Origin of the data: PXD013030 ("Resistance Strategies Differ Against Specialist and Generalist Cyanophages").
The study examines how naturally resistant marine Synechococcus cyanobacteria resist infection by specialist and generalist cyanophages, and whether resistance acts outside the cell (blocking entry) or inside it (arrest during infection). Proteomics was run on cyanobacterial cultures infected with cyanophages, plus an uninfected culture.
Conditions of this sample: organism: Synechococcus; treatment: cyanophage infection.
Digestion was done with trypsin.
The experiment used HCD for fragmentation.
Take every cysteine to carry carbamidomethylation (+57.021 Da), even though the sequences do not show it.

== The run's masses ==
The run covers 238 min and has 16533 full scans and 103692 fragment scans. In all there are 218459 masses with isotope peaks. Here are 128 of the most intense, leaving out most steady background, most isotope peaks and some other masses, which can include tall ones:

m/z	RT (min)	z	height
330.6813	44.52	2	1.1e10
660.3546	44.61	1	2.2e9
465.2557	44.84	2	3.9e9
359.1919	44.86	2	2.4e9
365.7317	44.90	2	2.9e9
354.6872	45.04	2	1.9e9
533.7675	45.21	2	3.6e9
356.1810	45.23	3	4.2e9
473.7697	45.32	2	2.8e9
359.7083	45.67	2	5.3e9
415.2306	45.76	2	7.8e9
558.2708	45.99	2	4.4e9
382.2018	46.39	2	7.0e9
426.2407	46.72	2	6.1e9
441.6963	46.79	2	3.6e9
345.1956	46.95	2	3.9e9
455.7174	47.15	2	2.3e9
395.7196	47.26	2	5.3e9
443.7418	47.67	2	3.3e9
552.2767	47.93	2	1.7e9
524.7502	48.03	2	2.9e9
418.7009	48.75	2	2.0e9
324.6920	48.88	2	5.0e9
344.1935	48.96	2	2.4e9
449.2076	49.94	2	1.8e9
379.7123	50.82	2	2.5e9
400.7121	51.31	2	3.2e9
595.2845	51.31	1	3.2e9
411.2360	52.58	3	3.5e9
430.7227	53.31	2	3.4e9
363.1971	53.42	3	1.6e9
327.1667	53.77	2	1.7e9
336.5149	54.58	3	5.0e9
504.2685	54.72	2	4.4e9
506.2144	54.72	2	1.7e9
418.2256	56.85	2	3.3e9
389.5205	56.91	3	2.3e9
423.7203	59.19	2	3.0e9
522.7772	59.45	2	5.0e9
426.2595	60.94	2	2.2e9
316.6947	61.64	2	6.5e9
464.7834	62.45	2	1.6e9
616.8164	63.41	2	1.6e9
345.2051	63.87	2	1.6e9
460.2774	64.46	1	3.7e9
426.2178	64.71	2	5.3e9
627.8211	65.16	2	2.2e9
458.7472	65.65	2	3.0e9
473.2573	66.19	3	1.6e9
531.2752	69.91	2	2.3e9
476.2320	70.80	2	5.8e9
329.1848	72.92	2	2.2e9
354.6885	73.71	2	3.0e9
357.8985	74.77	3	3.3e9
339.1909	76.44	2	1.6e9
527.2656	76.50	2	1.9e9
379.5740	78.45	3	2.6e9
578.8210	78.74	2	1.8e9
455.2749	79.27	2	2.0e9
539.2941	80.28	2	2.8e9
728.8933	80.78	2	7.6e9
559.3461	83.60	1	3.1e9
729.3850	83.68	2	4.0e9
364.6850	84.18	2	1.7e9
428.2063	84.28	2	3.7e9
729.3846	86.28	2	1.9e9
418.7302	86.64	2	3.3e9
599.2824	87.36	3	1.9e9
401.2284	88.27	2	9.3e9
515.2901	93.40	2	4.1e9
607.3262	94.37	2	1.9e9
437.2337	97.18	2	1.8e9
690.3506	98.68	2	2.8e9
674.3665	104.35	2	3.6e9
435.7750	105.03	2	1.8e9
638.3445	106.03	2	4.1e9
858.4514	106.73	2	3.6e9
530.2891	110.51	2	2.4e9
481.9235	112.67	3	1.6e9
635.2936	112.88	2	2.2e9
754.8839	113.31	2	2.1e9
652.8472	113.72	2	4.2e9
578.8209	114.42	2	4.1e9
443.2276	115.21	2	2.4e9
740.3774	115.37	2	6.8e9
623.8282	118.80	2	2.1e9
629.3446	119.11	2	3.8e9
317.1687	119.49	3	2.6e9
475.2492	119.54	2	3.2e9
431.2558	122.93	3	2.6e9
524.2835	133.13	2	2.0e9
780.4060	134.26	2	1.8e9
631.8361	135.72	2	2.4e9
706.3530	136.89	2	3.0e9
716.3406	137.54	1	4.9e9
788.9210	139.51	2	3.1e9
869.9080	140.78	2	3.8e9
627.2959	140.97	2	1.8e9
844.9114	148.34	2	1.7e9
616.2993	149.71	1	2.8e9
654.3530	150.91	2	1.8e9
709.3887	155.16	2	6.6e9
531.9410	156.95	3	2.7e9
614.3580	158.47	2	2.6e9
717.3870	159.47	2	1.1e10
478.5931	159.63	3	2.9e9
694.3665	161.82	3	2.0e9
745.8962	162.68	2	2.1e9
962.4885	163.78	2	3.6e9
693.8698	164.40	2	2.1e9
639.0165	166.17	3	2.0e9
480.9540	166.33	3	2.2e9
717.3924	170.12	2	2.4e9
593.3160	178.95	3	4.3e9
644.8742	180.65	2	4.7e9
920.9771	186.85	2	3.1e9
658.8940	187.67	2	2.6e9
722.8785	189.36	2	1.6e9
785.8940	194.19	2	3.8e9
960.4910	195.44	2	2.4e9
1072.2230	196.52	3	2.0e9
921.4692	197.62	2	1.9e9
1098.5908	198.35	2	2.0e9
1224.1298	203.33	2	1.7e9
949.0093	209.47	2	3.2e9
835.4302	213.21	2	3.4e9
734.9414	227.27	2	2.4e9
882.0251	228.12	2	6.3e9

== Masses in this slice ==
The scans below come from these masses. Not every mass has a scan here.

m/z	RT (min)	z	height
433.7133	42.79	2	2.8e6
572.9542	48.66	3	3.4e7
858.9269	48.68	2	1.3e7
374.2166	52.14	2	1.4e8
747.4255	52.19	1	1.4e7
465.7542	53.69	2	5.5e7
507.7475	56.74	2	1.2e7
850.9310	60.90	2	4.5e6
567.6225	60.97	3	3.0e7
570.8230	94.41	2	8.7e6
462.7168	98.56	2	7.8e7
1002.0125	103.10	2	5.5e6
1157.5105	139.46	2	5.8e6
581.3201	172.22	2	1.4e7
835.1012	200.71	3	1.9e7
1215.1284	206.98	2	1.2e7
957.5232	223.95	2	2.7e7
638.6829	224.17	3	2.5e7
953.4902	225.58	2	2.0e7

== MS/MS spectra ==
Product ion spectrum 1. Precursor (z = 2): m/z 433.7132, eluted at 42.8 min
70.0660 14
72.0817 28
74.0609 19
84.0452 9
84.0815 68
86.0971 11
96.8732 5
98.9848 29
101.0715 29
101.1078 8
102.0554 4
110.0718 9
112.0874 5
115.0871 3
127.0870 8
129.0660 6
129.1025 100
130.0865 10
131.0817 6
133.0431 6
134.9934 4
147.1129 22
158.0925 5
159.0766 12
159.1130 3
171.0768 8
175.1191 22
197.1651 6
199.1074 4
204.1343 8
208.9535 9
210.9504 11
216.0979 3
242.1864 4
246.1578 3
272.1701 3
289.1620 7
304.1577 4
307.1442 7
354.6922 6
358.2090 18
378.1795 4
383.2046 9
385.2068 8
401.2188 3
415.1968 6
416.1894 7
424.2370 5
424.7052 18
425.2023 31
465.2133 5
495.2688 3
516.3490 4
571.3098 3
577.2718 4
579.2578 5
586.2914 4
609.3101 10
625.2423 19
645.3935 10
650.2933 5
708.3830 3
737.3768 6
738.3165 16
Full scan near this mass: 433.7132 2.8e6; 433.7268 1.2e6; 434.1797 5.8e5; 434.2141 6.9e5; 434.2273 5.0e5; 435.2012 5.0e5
Explained peaks: y1 = 147.1129; y2 = 307.1442; y3 = 378.1795; y4 = 465.2133; y5 = 625.2423; b2 = 242.1864; y1-H2O = 129.1025; y1-NH3 = 130.0865; a1 = 101.1078; p-H2O^2 = 424.7052; p-NH3^2 = 425.2023; K-NH3 immonium = 84.0815; L/I immonium = 86.0971; C(cam) immonium = 133.0431
Candidate: KLCSACK
Certainty: good, 95%
Lower-ranked matches: none

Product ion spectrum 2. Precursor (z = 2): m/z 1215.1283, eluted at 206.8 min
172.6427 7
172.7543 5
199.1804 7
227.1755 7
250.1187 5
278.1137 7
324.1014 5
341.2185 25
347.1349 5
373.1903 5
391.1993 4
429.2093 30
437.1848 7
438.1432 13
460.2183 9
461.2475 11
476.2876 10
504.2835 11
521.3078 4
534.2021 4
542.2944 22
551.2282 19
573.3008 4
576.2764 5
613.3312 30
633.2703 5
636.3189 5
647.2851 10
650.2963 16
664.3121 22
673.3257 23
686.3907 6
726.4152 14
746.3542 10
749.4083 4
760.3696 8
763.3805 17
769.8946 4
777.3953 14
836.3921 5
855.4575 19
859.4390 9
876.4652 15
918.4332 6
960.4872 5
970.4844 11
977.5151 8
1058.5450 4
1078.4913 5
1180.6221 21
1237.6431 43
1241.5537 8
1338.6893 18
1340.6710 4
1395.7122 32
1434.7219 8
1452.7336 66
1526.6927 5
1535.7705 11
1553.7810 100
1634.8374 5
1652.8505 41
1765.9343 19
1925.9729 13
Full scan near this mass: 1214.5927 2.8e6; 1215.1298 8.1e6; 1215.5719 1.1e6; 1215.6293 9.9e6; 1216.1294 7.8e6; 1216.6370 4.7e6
Explained peaks: y4 = 429.2093; y5 = 542.2944; y6 = 613.3312; y7 = 726.4152; y8 = 855.4575; y9 = 970.4844; y11 = 1180.6221; y12 = 1237.6431; y13 = 1338.6893; y14 = 1395.7122; y15 = 1452.7336; y16 = 1553.7810; y17 = 1652.8505; y18 = 1765.9343; y19 = 1925.9729; b2 = 227.1755; b3 = 341.2185; b4 = 504.2835; b5 = 664.3121; b6 = 777.3953; b7 = 876.4652; b8 = 977.5151; y15-H2O = 1434.7219; y16-H2O = 1535.7705; y17-H2O = 1634.8374; b5-NH3 = 647.2851; b6-NH3 = 760.3696; b7-NH3 = 859.4390; b8-NH3 = 960.4872; a2 = 199.1804; a4 = 476.2876; a5 = 636.3189; NY-CO internal = 250.1187; NY internal = 278.1137; YC internal = 324.1014; CLV internal = 373.1903; INY internal = 391.1993; YCL internal = 437.1848; NYC internal = 438.1432; INYC internal = 551.2282
Candidate: LINYCLVTGGTGPLDELAIN(-nh3)GQK
Certainty: tentative, 60%
Lower-ranked matches: LINYCLVTGGTGPLDELAINGQ(-nh3)K, speculative, 15%

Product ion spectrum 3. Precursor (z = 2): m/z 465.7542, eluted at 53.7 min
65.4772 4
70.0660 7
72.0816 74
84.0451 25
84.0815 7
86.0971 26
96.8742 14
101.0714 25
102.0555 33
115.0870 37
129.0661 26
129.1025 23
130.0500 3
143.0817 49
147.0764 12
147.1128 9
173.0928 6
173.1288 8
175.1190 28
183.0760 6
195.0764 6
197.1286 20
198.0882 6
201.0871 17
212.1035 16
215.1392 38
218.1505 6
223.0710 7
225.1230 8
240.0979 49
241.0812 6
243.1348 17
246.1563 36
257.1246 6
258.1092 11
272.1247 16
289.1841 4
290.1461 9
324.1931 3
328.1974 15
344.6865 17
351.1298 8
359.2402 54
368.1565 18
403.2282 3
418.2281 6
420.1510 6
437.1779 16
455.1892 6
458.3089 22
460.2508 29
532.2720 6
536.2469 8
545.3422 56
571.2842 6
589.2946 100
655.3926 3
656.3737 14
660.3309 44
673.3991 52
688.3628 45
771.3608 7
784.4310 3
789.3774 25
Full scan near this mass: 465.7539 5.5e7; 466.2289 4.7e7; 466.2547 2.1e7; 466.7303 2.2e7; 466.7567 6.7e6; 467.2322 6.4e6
Explained peaks: y1 = 175.1190; y2 = 246.1563; y3 = 359.2402; y4 = 458.3089; y5 = 545.3422; y6 = 673.3991; b2 = 258.1092; y6-H2O = 655.3926; y6-NH3 = 656.3737; y6-H2O^2 = 328.1974; y7-NH3 = 784.4310; b2-H2O = 240.0979; b2-NH3 = 241.0812; b3-H2O = 368.1565; b4-H2O = 455.1892; a1 = 102.0555; V immonium = 72.0816; E-H2O immonium = 84.0451; L/I immonium = 86.0971; Q immonium = 101.0714
Candidate: EQQSVIAR
Certainty: firm, 99%
Lower-ranked matches: none
Another precursor seems to contribute: AAEAEGLDR, 2+, precursor 466.23. Ions: b2 = 143.0817; b3 = 272.1247; y2 = 290.1461; y3 = 403.2282; y4 = 460.2508; y5 = 589.2946; y6 = 660.3309; y7 = 789.3774

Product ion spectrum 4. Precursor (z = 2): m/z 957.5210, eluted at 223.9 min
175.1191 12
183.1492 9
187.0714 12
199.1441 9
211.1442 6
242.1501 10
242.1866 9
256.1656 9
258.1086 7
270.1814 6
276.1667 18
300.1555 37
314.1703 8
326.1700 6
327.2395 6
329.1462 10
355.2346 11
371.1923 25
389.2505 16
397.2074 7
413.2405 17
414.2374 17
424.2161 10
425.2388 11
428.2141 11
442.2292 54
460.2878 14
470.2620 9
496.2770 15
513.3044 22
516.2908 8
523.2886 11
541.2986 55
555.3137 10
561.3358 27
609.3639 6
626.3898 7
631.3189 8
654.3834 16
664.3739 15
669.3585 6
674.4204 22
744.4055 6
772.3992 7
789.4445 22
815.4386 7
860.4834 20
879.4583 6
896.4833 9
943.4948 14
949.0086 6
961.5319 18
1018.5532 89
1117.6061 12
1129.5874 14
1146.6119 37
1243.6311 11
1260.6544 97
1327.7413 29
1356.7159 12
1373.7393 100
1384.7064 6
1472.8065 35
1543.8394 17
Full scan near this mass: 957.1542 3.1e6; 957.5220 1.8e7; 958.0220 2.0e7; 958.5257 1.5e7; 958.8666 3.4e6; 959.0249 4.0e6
Explained peaks: y1 = 175.1191; y2 = 276.1667; y3 = 389.2505; y4 = 460.2878; y5 = 561.3358; y6 = 674.4204; y7 = 789.4445; y8 = 860.4834; y9 = 961.5319; y10 = 1018.5532; y11 = 1146.6119; y12 = 1260.6544; y13 = 1373.7393; y14 = 1472.8065; y15 = 1543.8394; b2 = 187.0714; b3 = 300.1555; b4 = 371.1923; b5 = 442.2292; b6 = 541.2986; b7 = 654.3834; b9 = 896.4833; y11-NH3 = 1129.5874; y12-NH3 = 1243.6311; y13-NH3 = 1356.7159; b5-H2O = 424.2161; b6-H2O = 523.2886; b9-NH3 = 879.4583; a5 = 414.2374; a6 = 513.3044; a7 = 626.3898; p-NH3^2 = 949.0086; AAV internal = 242.1501; LAA internal = 256.1656; ELA internal = 314.1703; LAAV internal = 355.2346
Candidate: GELAAVLNQGTADITALTR
Certainty: firm, 99%
Lower-ranked matches: none

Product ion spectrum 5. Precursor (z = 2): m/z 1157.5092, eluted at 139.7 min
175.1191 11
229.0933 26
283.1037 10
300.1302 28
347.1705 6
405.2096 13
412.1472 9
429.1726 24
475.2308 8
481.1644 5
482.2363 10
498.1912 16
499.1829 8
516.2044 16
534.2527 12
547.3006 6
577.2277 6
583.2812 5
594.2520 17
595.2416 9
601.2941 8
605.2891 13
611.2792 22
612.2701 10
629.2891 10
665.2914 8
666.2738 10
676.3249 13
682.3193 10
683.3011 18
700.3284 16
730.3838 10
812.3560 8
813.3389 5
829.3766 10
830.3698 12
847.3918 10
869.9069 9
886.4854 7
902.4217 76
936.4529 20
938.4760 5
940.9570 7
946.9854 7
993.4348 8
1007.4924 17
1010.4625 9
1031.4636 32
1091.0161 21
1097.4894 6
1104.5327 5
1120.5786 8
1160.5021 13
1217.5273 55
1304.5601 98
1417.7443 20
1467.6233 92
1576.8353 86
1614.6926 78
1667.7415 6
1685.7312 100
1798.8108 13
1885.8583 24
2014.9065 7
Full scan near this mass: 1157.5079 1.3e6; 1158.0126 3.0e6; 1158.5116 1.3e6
Explained peaks: y1 = 175.1191; y3 = 405.2096; y4 = 534.2527; y5 = 605.2891; y6 = 676.3249; y8 = 902.4217; y9 = 1031.4636; y10 = 1160.5021; y11 = 1217.5273; y12 = 1304.5601; y13 = 1467.6233; y14 = 1614.6926; y15 = 1685.7312; y16 = 1798.8108; y17 = 1885.8583; b2 = 229.0933; b3 = 300.1302; b4 = 429.1726; b5 = 516.2044; b6 = 629.2891; b7 = 700.3284; b8 = 847.3918; b9 = 1010.4625; b10 = 1097.4894; b3-NH3 = 283.1037; b4-NH3 = 412.1472; b5-H2O = 498.1912; b5-NH3 = 499.1829; b6-H2O = 611.2792; b7-H2O = 682.3193; b7-NH3 = 683.3011; b8-H2O = 829.3766; b8-NH3 = 830.3698; b9-NH3 = 993.4348; a6 = 601.2941
Candidate: NNAESIAFYSGEEPEAAETER
Certainty: firm, 99%
Lower-ranked matches: none

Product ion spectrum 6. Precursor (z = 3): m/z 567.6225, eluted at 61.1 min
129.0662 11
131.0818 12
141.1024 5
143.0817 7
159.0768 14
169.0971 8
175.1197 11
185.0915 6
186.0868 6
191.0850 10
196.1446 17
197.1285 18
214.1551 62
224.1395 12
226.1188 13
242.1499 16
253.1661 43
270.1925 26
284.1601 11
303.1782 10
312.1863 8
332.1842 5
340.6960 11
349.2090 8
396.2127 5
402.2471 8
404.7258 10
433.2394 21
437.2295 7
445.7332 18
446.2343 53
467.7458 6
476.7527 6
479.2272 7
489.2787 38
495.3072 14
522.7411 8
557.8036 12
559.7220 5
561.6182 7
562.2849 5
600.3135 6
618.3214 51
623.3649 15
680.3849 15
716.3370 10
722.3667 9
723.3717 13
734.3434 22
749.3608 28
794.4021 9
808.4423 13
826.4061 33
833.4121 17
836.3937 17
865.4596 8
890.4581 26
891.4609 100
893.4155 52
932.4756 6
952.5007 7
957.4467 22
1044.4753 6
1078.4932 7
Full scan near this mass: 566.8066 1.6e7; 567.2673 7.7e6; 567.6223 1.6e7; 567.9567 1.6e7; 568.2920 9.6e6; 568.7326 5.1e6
Explained peaks: y1 = 175.1197; y2 = 303.1782; y3 = 402.2471; y4 = 489.2787; y5 = 618.3214; y6 = 749.3608; y7 = 836.3937; y8 = 893.4155; y10 = 1078.4932; y13^2 = 716.3370; b2 = 270.1925; b4 = 495.3072; b5 = 623.3649; b5^2 = 312.1863; b6 = 680.3849; b6^2 = 340.6960; b7 = 808.4423; b7^2 = 404.7258; b8 = 865.4596; b8^2 = 433.2394; b9 = 952.5007; b9^2 = 476.7527; y5-H2O = 600.3135; b2-NH3 = 253.1661; b6-NH3^2 = 332.1842; b7-NH3^2 = 396.2127; b9-H2O^2 = 467.7458; p-H2O^3 = 561.6182; QG internal = 186.0868; PQ internal = 226.1188
Candidate: LRPQQGQGSMESVQR
Certainty: firm, 99%
Lower-ranked matches: none

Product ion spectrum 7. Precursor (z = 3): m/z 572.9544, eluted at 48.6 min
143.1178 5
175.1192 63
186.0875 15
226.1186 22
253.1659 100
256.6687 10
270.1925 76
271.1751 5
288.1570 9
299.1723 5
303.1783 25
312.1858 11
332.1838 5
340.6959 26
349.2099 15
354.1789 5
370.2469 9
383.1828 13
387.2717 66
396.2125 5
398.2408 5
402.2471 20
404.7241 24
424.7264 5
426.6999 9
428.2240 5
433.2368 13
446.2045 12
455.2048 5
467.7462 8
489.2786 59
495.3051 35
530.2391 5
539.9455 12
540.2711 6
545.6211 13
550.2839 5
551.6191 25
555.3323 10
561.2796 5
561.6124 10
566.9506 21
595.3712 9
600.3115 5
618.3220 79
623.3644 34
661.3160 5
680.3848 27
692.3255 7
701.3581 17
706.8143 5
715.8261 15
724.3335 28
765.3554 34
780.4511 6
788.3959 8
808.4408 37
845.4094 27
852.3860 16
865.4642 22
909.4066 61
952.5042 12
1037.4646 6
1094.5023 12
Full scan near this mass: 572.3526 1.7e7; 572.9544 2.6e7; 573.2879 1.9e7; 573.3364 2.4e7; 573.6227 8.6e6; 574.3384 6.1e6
Against scan 6, the neutral mass is about 16.00 Da heavier. Shared peaks include that scan's b8, b8^2, b9, y1, y2, y3, y4 and y5. Moved by the same mass, divided by the ion's charge: scan 6's y6 to 765.3554, y7 to 852.3860, y8 to 909.4066, y10 to 1094.5023, y13^2 to 724.3335.
Explained peaks: y1 = 175.1192; y2 = 303.1783; y3 = 402.2471; y4 = 489.2786; y5 = 618.3220; y6 = 765.3554; y6^2 = 383.1828; y7 = 852.3860; y7^2 = 426.6999; y8 = 909.4066; y8^2 = 455.2048; y9 = 1037.4646; y10 = 1094.5023; y13^2 = 724.3335; b2 = 270.1925; b4 = 495.3051; b5 = 623.3644; b5^2 = 312.1858; b6 = 680.3848; b6^2 = 340.6959; b7 = 808.4408; b7^2 = 404.7241; b8 = 865.4642; b8^2 = 433.2368; b9 = 952.5042; y5-H2O = 600.3115; y6-CH4SO = 701.3581; y7-CH4SO = 788.3959; y8-CH4SO = 845.4094; y8-H2O^2 = 446.2045; y13-NH3^2 = 715.8261; b2-NH3 = 253.1659; b6-NH3^2 = 332.1838; b7-NH3^2 = 396.2125; b8-NH3^2 = 424.7264; b9-H2O^2 = 467.7462; a5 = 595.3712; a7 = 780.4511; p-CH4SO^3 = 551.6191; p-H2O^3 = 566.9506; QG internal = 186.0875; PQ internal = 226.1186; PQQ internal = 354.1789
Candidate: LRPQQGQGSM(ox)ESVQR
Certainty: firm, 99%
Lower-ranked matches: none

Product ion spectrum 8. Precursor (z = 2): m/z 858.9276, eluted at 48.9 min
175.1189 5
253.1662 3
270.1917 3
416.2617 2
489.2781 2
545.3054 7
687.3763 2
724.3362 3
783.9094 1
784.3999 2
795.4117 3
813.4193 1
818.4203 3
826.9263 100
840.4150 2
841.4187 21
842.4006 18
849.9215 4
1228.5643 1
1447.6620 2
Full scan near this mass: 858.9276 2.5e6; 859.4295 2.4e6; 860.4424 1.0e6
The same neutral mass as scan 7, in a different charge state and at about the same time. Recurring here: that scan's b2, y1, y4 and y13^2.
Explained peaks: y1 = 175.1189; y4 = 489.2781; y13 = 1447.6620; y13^2 = 724.3362; b2 = 270.1917; b11 = 1228.5643; b2-NH3 = 253.1662; p-CH4SO^2 = 826.9263; p-H2O^2 = 849.9215
Candidate: LRPQQGQGSM(ox)ESVQR
Certainty: tentative, 60%
Lower-ranked matches: none

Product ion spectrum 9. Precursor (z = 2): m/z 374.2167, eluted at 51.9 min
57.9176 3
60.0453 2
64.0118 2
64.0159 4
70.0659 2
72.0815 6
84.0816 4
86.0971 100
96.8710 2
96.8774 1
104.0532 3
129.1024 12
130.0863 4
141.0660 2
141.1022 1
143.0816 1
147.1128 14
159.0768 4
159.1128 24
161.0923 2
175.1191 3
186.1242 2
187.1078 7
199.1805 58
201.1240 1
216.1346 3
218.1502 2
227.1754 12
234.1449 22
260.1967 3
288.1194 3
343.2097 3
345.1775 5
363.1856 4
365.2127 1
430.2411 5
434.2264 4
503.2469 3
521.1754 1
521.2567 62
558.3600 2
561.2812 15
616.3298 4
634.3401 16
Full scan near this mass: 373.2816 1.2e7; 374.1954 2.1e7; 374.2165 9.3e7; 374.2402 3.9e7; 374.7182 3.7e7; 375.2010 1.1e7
Explained peaks: y1 = 147.1128; y2 = 234.1449; y3 = 363.1856; y4 = 434.2264; y5 = 521.2567; y6 = 634.3401; b2 = 227.1754; y1-H2O = 129.1024; y1-NH3 = 130.0863; y2-H2O = 216.1346; y3-H2O = 345.1775; y5-H2O = 503.2469; y6-H2O = 616.3298; a2 = 199.1805; p-H2O^2 = 365.2127; SA-H2O internal = 141.0660; SA internal = 159.0768; LS internal = 201.1240; SAE internal = 288.1194; S immonium = 60.0453; K-NH3 immonium = 84.0816; L/I immonium = 86.0971
Candidate: LLSAESK
Certainty: firm, 99%
Lower-ranked matches: none

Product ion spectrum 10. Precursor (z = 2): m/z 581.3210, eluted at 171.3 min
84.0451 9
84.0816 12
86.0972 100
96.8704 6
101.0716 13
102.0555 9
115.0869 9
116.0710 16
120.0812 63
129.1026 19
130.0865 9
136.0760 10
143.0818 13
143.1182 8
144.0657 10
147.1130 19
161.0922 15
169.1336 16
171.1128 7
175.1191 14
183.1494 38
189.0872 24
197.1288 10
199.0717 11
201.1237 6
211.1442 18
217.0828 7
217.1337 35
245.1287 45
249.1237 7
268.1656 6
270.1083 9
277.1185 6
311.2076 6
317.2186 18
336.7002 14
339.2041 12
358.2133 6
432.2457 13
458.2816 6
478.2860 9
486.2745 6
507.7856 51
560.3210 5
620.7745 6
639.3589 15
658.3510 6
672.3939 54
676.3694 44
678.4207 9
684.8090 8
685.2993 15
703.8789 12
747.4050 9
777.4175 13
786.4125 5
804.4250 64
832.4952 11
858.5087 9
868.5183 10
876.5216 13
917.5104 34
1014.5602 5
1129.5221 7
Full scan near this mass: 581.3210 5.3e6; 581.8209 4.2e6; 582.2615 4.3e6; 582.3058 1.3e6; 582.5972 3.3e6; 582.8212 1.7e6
Explained peaks: no ion series assigned
Candidate: none found

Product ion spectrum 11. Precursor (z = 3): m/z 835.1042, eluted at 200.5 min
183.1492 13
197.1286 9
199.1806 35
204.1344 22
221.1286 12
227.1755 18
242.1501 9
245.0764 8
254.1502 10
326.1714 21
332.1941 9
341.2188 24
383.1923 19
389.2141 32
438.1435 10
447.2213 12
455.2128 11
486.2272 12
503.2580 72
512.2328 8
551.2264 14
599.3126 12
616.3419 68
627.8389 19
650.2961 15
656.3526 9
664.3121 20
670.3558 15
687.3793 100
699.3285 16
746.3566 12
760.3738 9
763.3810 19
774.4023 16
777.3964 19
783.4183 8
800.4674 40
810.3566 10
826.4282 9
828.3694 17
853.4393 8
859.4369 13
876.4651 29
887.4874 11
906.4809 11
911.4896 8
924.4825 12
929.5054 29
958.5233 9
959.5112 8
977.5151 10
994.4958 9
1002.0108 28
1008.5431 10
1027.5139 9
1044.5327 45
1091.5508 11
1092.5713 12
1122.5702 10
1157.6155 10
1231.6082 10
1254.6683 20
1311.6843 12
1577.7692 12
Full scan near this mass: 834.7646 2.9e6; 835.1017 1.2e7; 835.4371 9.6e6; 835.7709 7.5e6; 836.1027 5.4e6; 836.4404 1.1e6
Explained peaks: no ion series assigned
Candidate: no peptide assigned

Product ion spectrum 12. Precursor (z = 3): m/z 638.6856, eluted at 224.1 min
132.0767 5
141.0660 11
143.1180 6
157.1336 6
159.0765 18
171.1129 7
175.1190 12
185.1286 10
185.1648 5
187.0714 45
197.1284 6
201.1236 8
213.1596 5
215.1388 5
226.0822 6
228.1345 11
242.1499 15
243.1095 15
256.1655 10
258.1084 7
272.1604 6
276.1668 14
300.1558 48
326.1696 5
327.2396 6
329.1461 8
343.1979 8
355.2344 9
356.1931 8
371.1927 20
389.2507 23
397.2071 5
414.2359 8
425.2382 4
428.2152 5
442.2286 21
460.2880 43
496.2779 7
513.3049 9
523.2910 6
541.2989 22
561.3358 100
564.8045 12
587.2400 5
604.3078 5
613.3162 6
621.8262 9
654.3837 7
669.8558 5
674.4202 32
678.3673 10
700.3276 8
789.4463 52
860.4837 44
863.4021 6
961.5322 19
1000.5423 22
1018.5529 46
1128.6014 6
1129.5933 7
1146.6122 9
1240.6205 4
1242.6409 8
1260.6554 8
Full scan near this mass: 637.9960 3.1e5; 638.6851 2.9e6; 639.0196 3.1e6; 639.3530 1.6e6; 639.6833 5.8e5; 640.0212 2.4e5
Same neutral mass as scan 4, at another charge and at about the same time. Shared peaks include that scan's y5, y6, y7, y8, y9, y10, y11 and y12.
Explained peaks: y1 = 175.1190; y2 = 276.1668; y3 = 389.2507; y4 = 460.2880; y5 = 561.3358; y6 = 674.4202; y7 = 789.4463; y8 = 860.4837; y9 = 961.5322; y10 = 1018.5529; y11 = 1146.6122; y12 = 1260.6554; b2 = 187.0714; b3 = 300.1558; b4 = 371.1927; b5 = 442.2286; b6 = 541.2989; b7 = 654.3837; b13 = 1240.6205; y10-H2O = 1000.5423; y11-H2O = 1128.6014; y11-NH3 = 1129.5933; y11-H2O^2 = 564.8045; y12-H2O = 1242.6409; y12-H2O^2 = 621.8262; y13-H2O^2 = 678.3673; b6-H2O = 523.2910; a2 = 159.0765; a3 = 272.1604; a4 = 343.1979; a5 = 414.2359; a6 = 513.3049; AV-CO internal = 143.1180; LA-CO internal = 157.1336; AV internal = 171.1129; LA internal = 185.1286; VL-CO internal = 185.1648; IT-H2O internal = 197.1284; VL internal = 213.1596; IT internal = 215.1388; LN internal = 228.1345; AAV internal = 242.1499; NQ internal = 243.1095; LAA internal = 256.1655; LAAV internal = 355.2344; LNQ internal = 356.1931
Candidate: GELAAVLNQGTADITALTR
Certainty: firm, 99%
Lower-ranked matches: none

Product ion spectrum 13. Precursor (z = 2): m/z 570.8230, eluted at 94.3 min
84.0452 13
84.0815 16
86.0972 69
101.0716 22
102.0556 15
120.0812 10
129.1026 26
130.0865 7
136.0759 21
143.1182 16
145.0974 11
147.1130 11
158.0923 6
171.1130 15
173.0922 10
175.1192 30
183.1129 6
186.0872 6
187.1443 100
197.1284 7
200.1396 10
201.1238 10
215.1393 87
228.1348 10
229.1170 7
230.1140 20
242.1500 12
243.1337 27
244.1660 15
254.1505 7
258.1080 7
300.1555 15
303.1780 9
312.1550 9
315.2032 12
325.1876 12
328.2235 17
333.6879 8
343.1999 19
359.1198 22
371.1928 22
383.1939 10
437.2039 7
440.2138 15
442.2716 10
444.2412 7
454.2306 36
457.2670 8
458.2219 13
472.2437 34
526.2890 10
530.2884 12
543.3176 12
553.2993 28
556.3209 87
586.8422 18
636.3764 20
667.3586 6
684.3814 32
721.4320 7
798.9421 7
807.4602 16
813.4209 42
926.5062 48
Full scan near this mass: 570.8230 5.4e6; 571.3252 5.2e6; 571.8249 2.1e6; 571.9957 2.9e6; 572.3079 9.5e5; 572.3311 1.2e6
Explained peaks: y1 = 175.1192; y2 = 303.1780; y5 = 556.3209; y6 = 684.3814; y7 = 813.4209; y8 = 926.5062; b2 = 215.1393; b3 = 328.2235; b4 = 457.2670; y1-NH3 = 158.0923; y6-NH3 = 667.3586; b2-H2O = 197.1284; a2 = 187.1443; VQ-CO internal = 200.1396; VQ internal = 228.1348; EQ-CO internal = 230.1140; LE internal = 243.1337; PGV internal = 254.1505; EQ internal = 258.1080; LEQ internal = 371.1928; E-H2O immonium = 84.0452; L/I immonium = 86.0972; Q immonium = 101.0716; E immonium = 102.0556
Candidate: TLLEQPGVQR
Certainty: firm, 99%
Lower-ranked matches: none

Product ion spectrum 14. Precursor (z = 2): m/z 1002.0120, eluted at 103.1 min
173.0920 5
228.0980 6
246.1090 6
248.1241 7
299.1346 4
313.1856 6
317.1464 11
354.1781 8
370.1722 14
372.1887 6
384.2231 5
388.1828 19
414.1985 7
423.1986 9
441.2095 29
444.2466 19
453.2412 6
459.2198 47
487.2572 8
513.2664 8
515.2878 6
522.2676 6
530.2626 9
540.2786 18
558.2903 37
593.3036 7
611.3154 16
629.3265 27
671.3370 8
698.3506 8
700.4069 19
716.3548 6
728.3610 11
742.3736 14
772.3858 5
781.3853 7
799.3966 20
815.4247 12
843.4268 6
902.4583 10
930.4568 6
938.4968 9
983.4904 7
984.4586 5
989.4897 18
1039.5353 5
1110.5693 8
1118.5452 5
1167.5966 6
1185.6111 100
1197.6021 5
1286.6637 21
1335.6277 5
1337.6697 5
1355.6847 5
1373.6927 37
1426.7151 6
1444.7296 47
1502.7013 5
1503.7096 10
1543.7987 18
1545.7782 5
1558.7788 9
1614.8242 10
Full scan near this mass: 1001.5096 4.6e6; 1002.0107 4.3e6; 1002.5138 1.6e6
Explained peaks: y3 = 248.1241; y5 = 444.2466; y6 = 515.2878; y8 = 700.4069; y9 = 815.4247; y10 = 902.4583; y11 = 989.4897; y13 = 1185.6111; y13^2 = 593.3036; y14 = 1286.6637; y15 = 1373.6927; y16 = 1444.7296; y17 = 1543.7987; y18 = 1614.8242; b3 = 246.1090; b4 = 317.1464; b5 = 388.1828; b6 = 459.2198; b7 = 558.2903; b8 = 629.3265; b9 = 716.3548; b18 = 1558.7788; y13-H2O = 1167.5966; y15-H2O = 1355.6847; y16-H2O = 1426.7151; b3-H2O = 228.0980; b4-H2O = 299.1346; b5-H2O = 370.1722; b6-H2O = 441.2095; b7-H2O = 540.2786; b8-H2O = 611.3154; b9-H2O = 698.3506; b10-H2O = 799.3966; TA internal = 173.0920; AAAV internal = 313.1856; N(deam)GKA internal = 372.1887
Candidate: SSAAAAVASTPVSSN(deam)GKAPVTAG with an M+1 precursor
Certainty: good, 90%
Lower-ranked matches: none

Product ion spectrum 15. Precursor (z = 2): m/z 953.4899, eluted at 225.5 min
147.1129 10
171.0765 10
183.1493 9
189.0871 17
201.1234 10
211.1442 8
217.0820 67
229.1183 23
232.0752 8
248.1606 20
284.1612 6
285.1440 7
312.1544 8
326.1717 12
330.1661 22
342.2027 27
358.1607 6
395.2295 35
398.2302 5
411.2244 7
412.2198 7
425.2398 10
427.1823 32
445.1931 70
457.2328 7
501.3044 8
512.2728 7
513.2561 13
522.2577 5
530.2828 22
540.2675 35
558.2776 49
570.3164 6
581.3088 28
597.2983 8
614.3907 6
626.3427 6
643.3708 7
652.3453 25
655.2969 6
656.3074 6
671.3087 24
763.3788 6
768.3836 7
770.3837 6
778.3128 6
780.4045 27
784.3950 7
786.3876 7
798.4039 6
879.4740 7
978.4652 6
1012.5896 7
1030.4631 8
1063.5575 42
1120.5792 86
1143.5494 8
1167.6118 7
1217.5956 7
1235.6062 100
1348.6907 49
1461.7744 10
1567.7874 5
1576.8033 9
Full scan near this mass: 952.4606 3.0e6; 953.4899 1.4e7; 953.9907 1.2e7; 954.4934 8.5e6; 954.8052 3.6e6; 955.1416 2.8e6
Explained peaks: y1 = 147.1129; y2 = 248.1606; y3 = 395.2295; y4 = 581.3088; y5 = 652.3453; y6 = 780.4045; y7 = 879.4740; y9 = 1063.5575; y10 = 1120.5792; y11 = 1235.6062; y12 = 1348.6907; y13 = 1461.7744; y14 = 1576.8033; b2 = 217.0820; b3 = 330.1661; b4 = 445.1931; b5 = 558.2776; b7 = 786.3876; y6-NH3 = 763.3788; y11-H2O = 1217.5956; b3-H2O = 312.1544; b4-H2O = 427.1823; b5-H2O = 540.2675; b7-H2O = 768.3836; a2 = 189.0871; a5 = 530.2828; LD-CO internal = 201.1234; LD internal = 229.1183; PSV internal = 284.1612; LDL internal = 342.2027; ELD internal = 358.1607; PSVQ internal = 412.2198; DLLD internal = 457.2328
Candidate: SELDLLDGPSVQAWFTK
Certainty: firm, 99%
Lower-ranked matches: none

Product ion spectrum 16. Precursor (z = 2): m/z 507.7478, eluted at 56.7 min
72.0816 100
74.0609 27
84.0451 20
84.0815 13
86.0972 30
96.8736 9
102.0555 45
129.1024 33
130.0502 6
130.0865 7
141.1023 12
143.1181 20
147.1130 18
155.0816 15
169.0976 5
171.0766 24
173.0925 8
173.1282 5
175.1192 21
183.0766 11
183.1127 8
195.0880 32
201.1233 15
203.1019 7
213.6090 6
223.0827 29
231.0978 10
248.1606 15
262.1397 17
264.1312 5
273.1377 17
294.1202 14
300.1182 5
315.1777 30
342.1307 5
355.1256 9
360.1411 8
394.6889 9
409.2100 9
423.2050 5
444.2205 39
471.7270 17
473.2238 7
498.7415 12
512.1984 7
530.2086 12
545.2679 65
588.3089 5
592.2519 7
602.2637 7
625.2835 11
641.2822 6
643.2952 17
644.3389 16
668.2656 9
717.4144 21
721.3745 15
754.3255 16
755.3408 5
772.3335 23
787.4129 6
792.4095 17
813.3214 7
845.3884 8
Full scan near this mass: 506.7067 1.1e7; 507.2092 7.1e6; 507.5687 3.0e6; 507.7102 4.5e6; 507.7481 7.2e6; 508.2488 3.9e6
Explained peaks: y1 = 175.1192; y5 = 592.2519; y7^2 = 394.6889; y8 = 845.3884; y8^2 = 423.2050; y9^2 = 471.7270; b2 = 169.0976; a2 = 141.1023; V immonium = 72.0816; E-H2O immonium = 84.0451; E immonium = 102.0555
Candidate: APGPVGEACR with an M+1 precursor
Certainty: fair, 75%
Lower-ranked matches: none

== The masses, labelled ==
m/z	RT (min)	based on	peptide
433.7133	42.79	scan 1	KLCSACK
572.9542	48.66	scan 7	LRPQQGQGSM(ox)ESVQR
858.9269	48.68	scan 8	LRPQQGQGSM(ox)ESVQR (uncertain)
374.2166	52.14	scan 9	LLSAESK
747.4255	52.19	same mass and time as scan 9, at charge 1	LLSAESK
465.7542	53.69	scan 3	EQQSVIAR
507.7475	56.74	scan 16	APGPVGEACR with an M+1 precursor (uncertain)
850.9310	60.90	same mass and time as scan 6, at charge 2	LRPQQGQGSMESVQR
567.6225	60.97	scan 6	LRPQQGQGSMESVQR
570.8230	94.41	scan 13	TLLEQPGVQR
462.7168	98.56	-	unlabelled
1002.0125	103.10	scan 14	SSAAAAVASTPVSSN(deam)GKAPVTAG with an M+1 precursor
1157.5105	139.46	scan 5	NNAESIAFYSGEEPEAAETER
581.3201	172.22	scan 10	unlabelled
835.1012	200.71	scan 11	unlabelled
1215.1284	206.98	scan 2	LINYCLVTGGTGPLDELAIN(-nh3)GQK (uncertain)
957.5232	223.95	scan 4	GELAAVLNQGTADITALTR
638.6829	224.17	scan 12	GELAAVLNQGTADITALTR
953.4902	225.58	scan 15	SELDLLDGPSVQAWFTK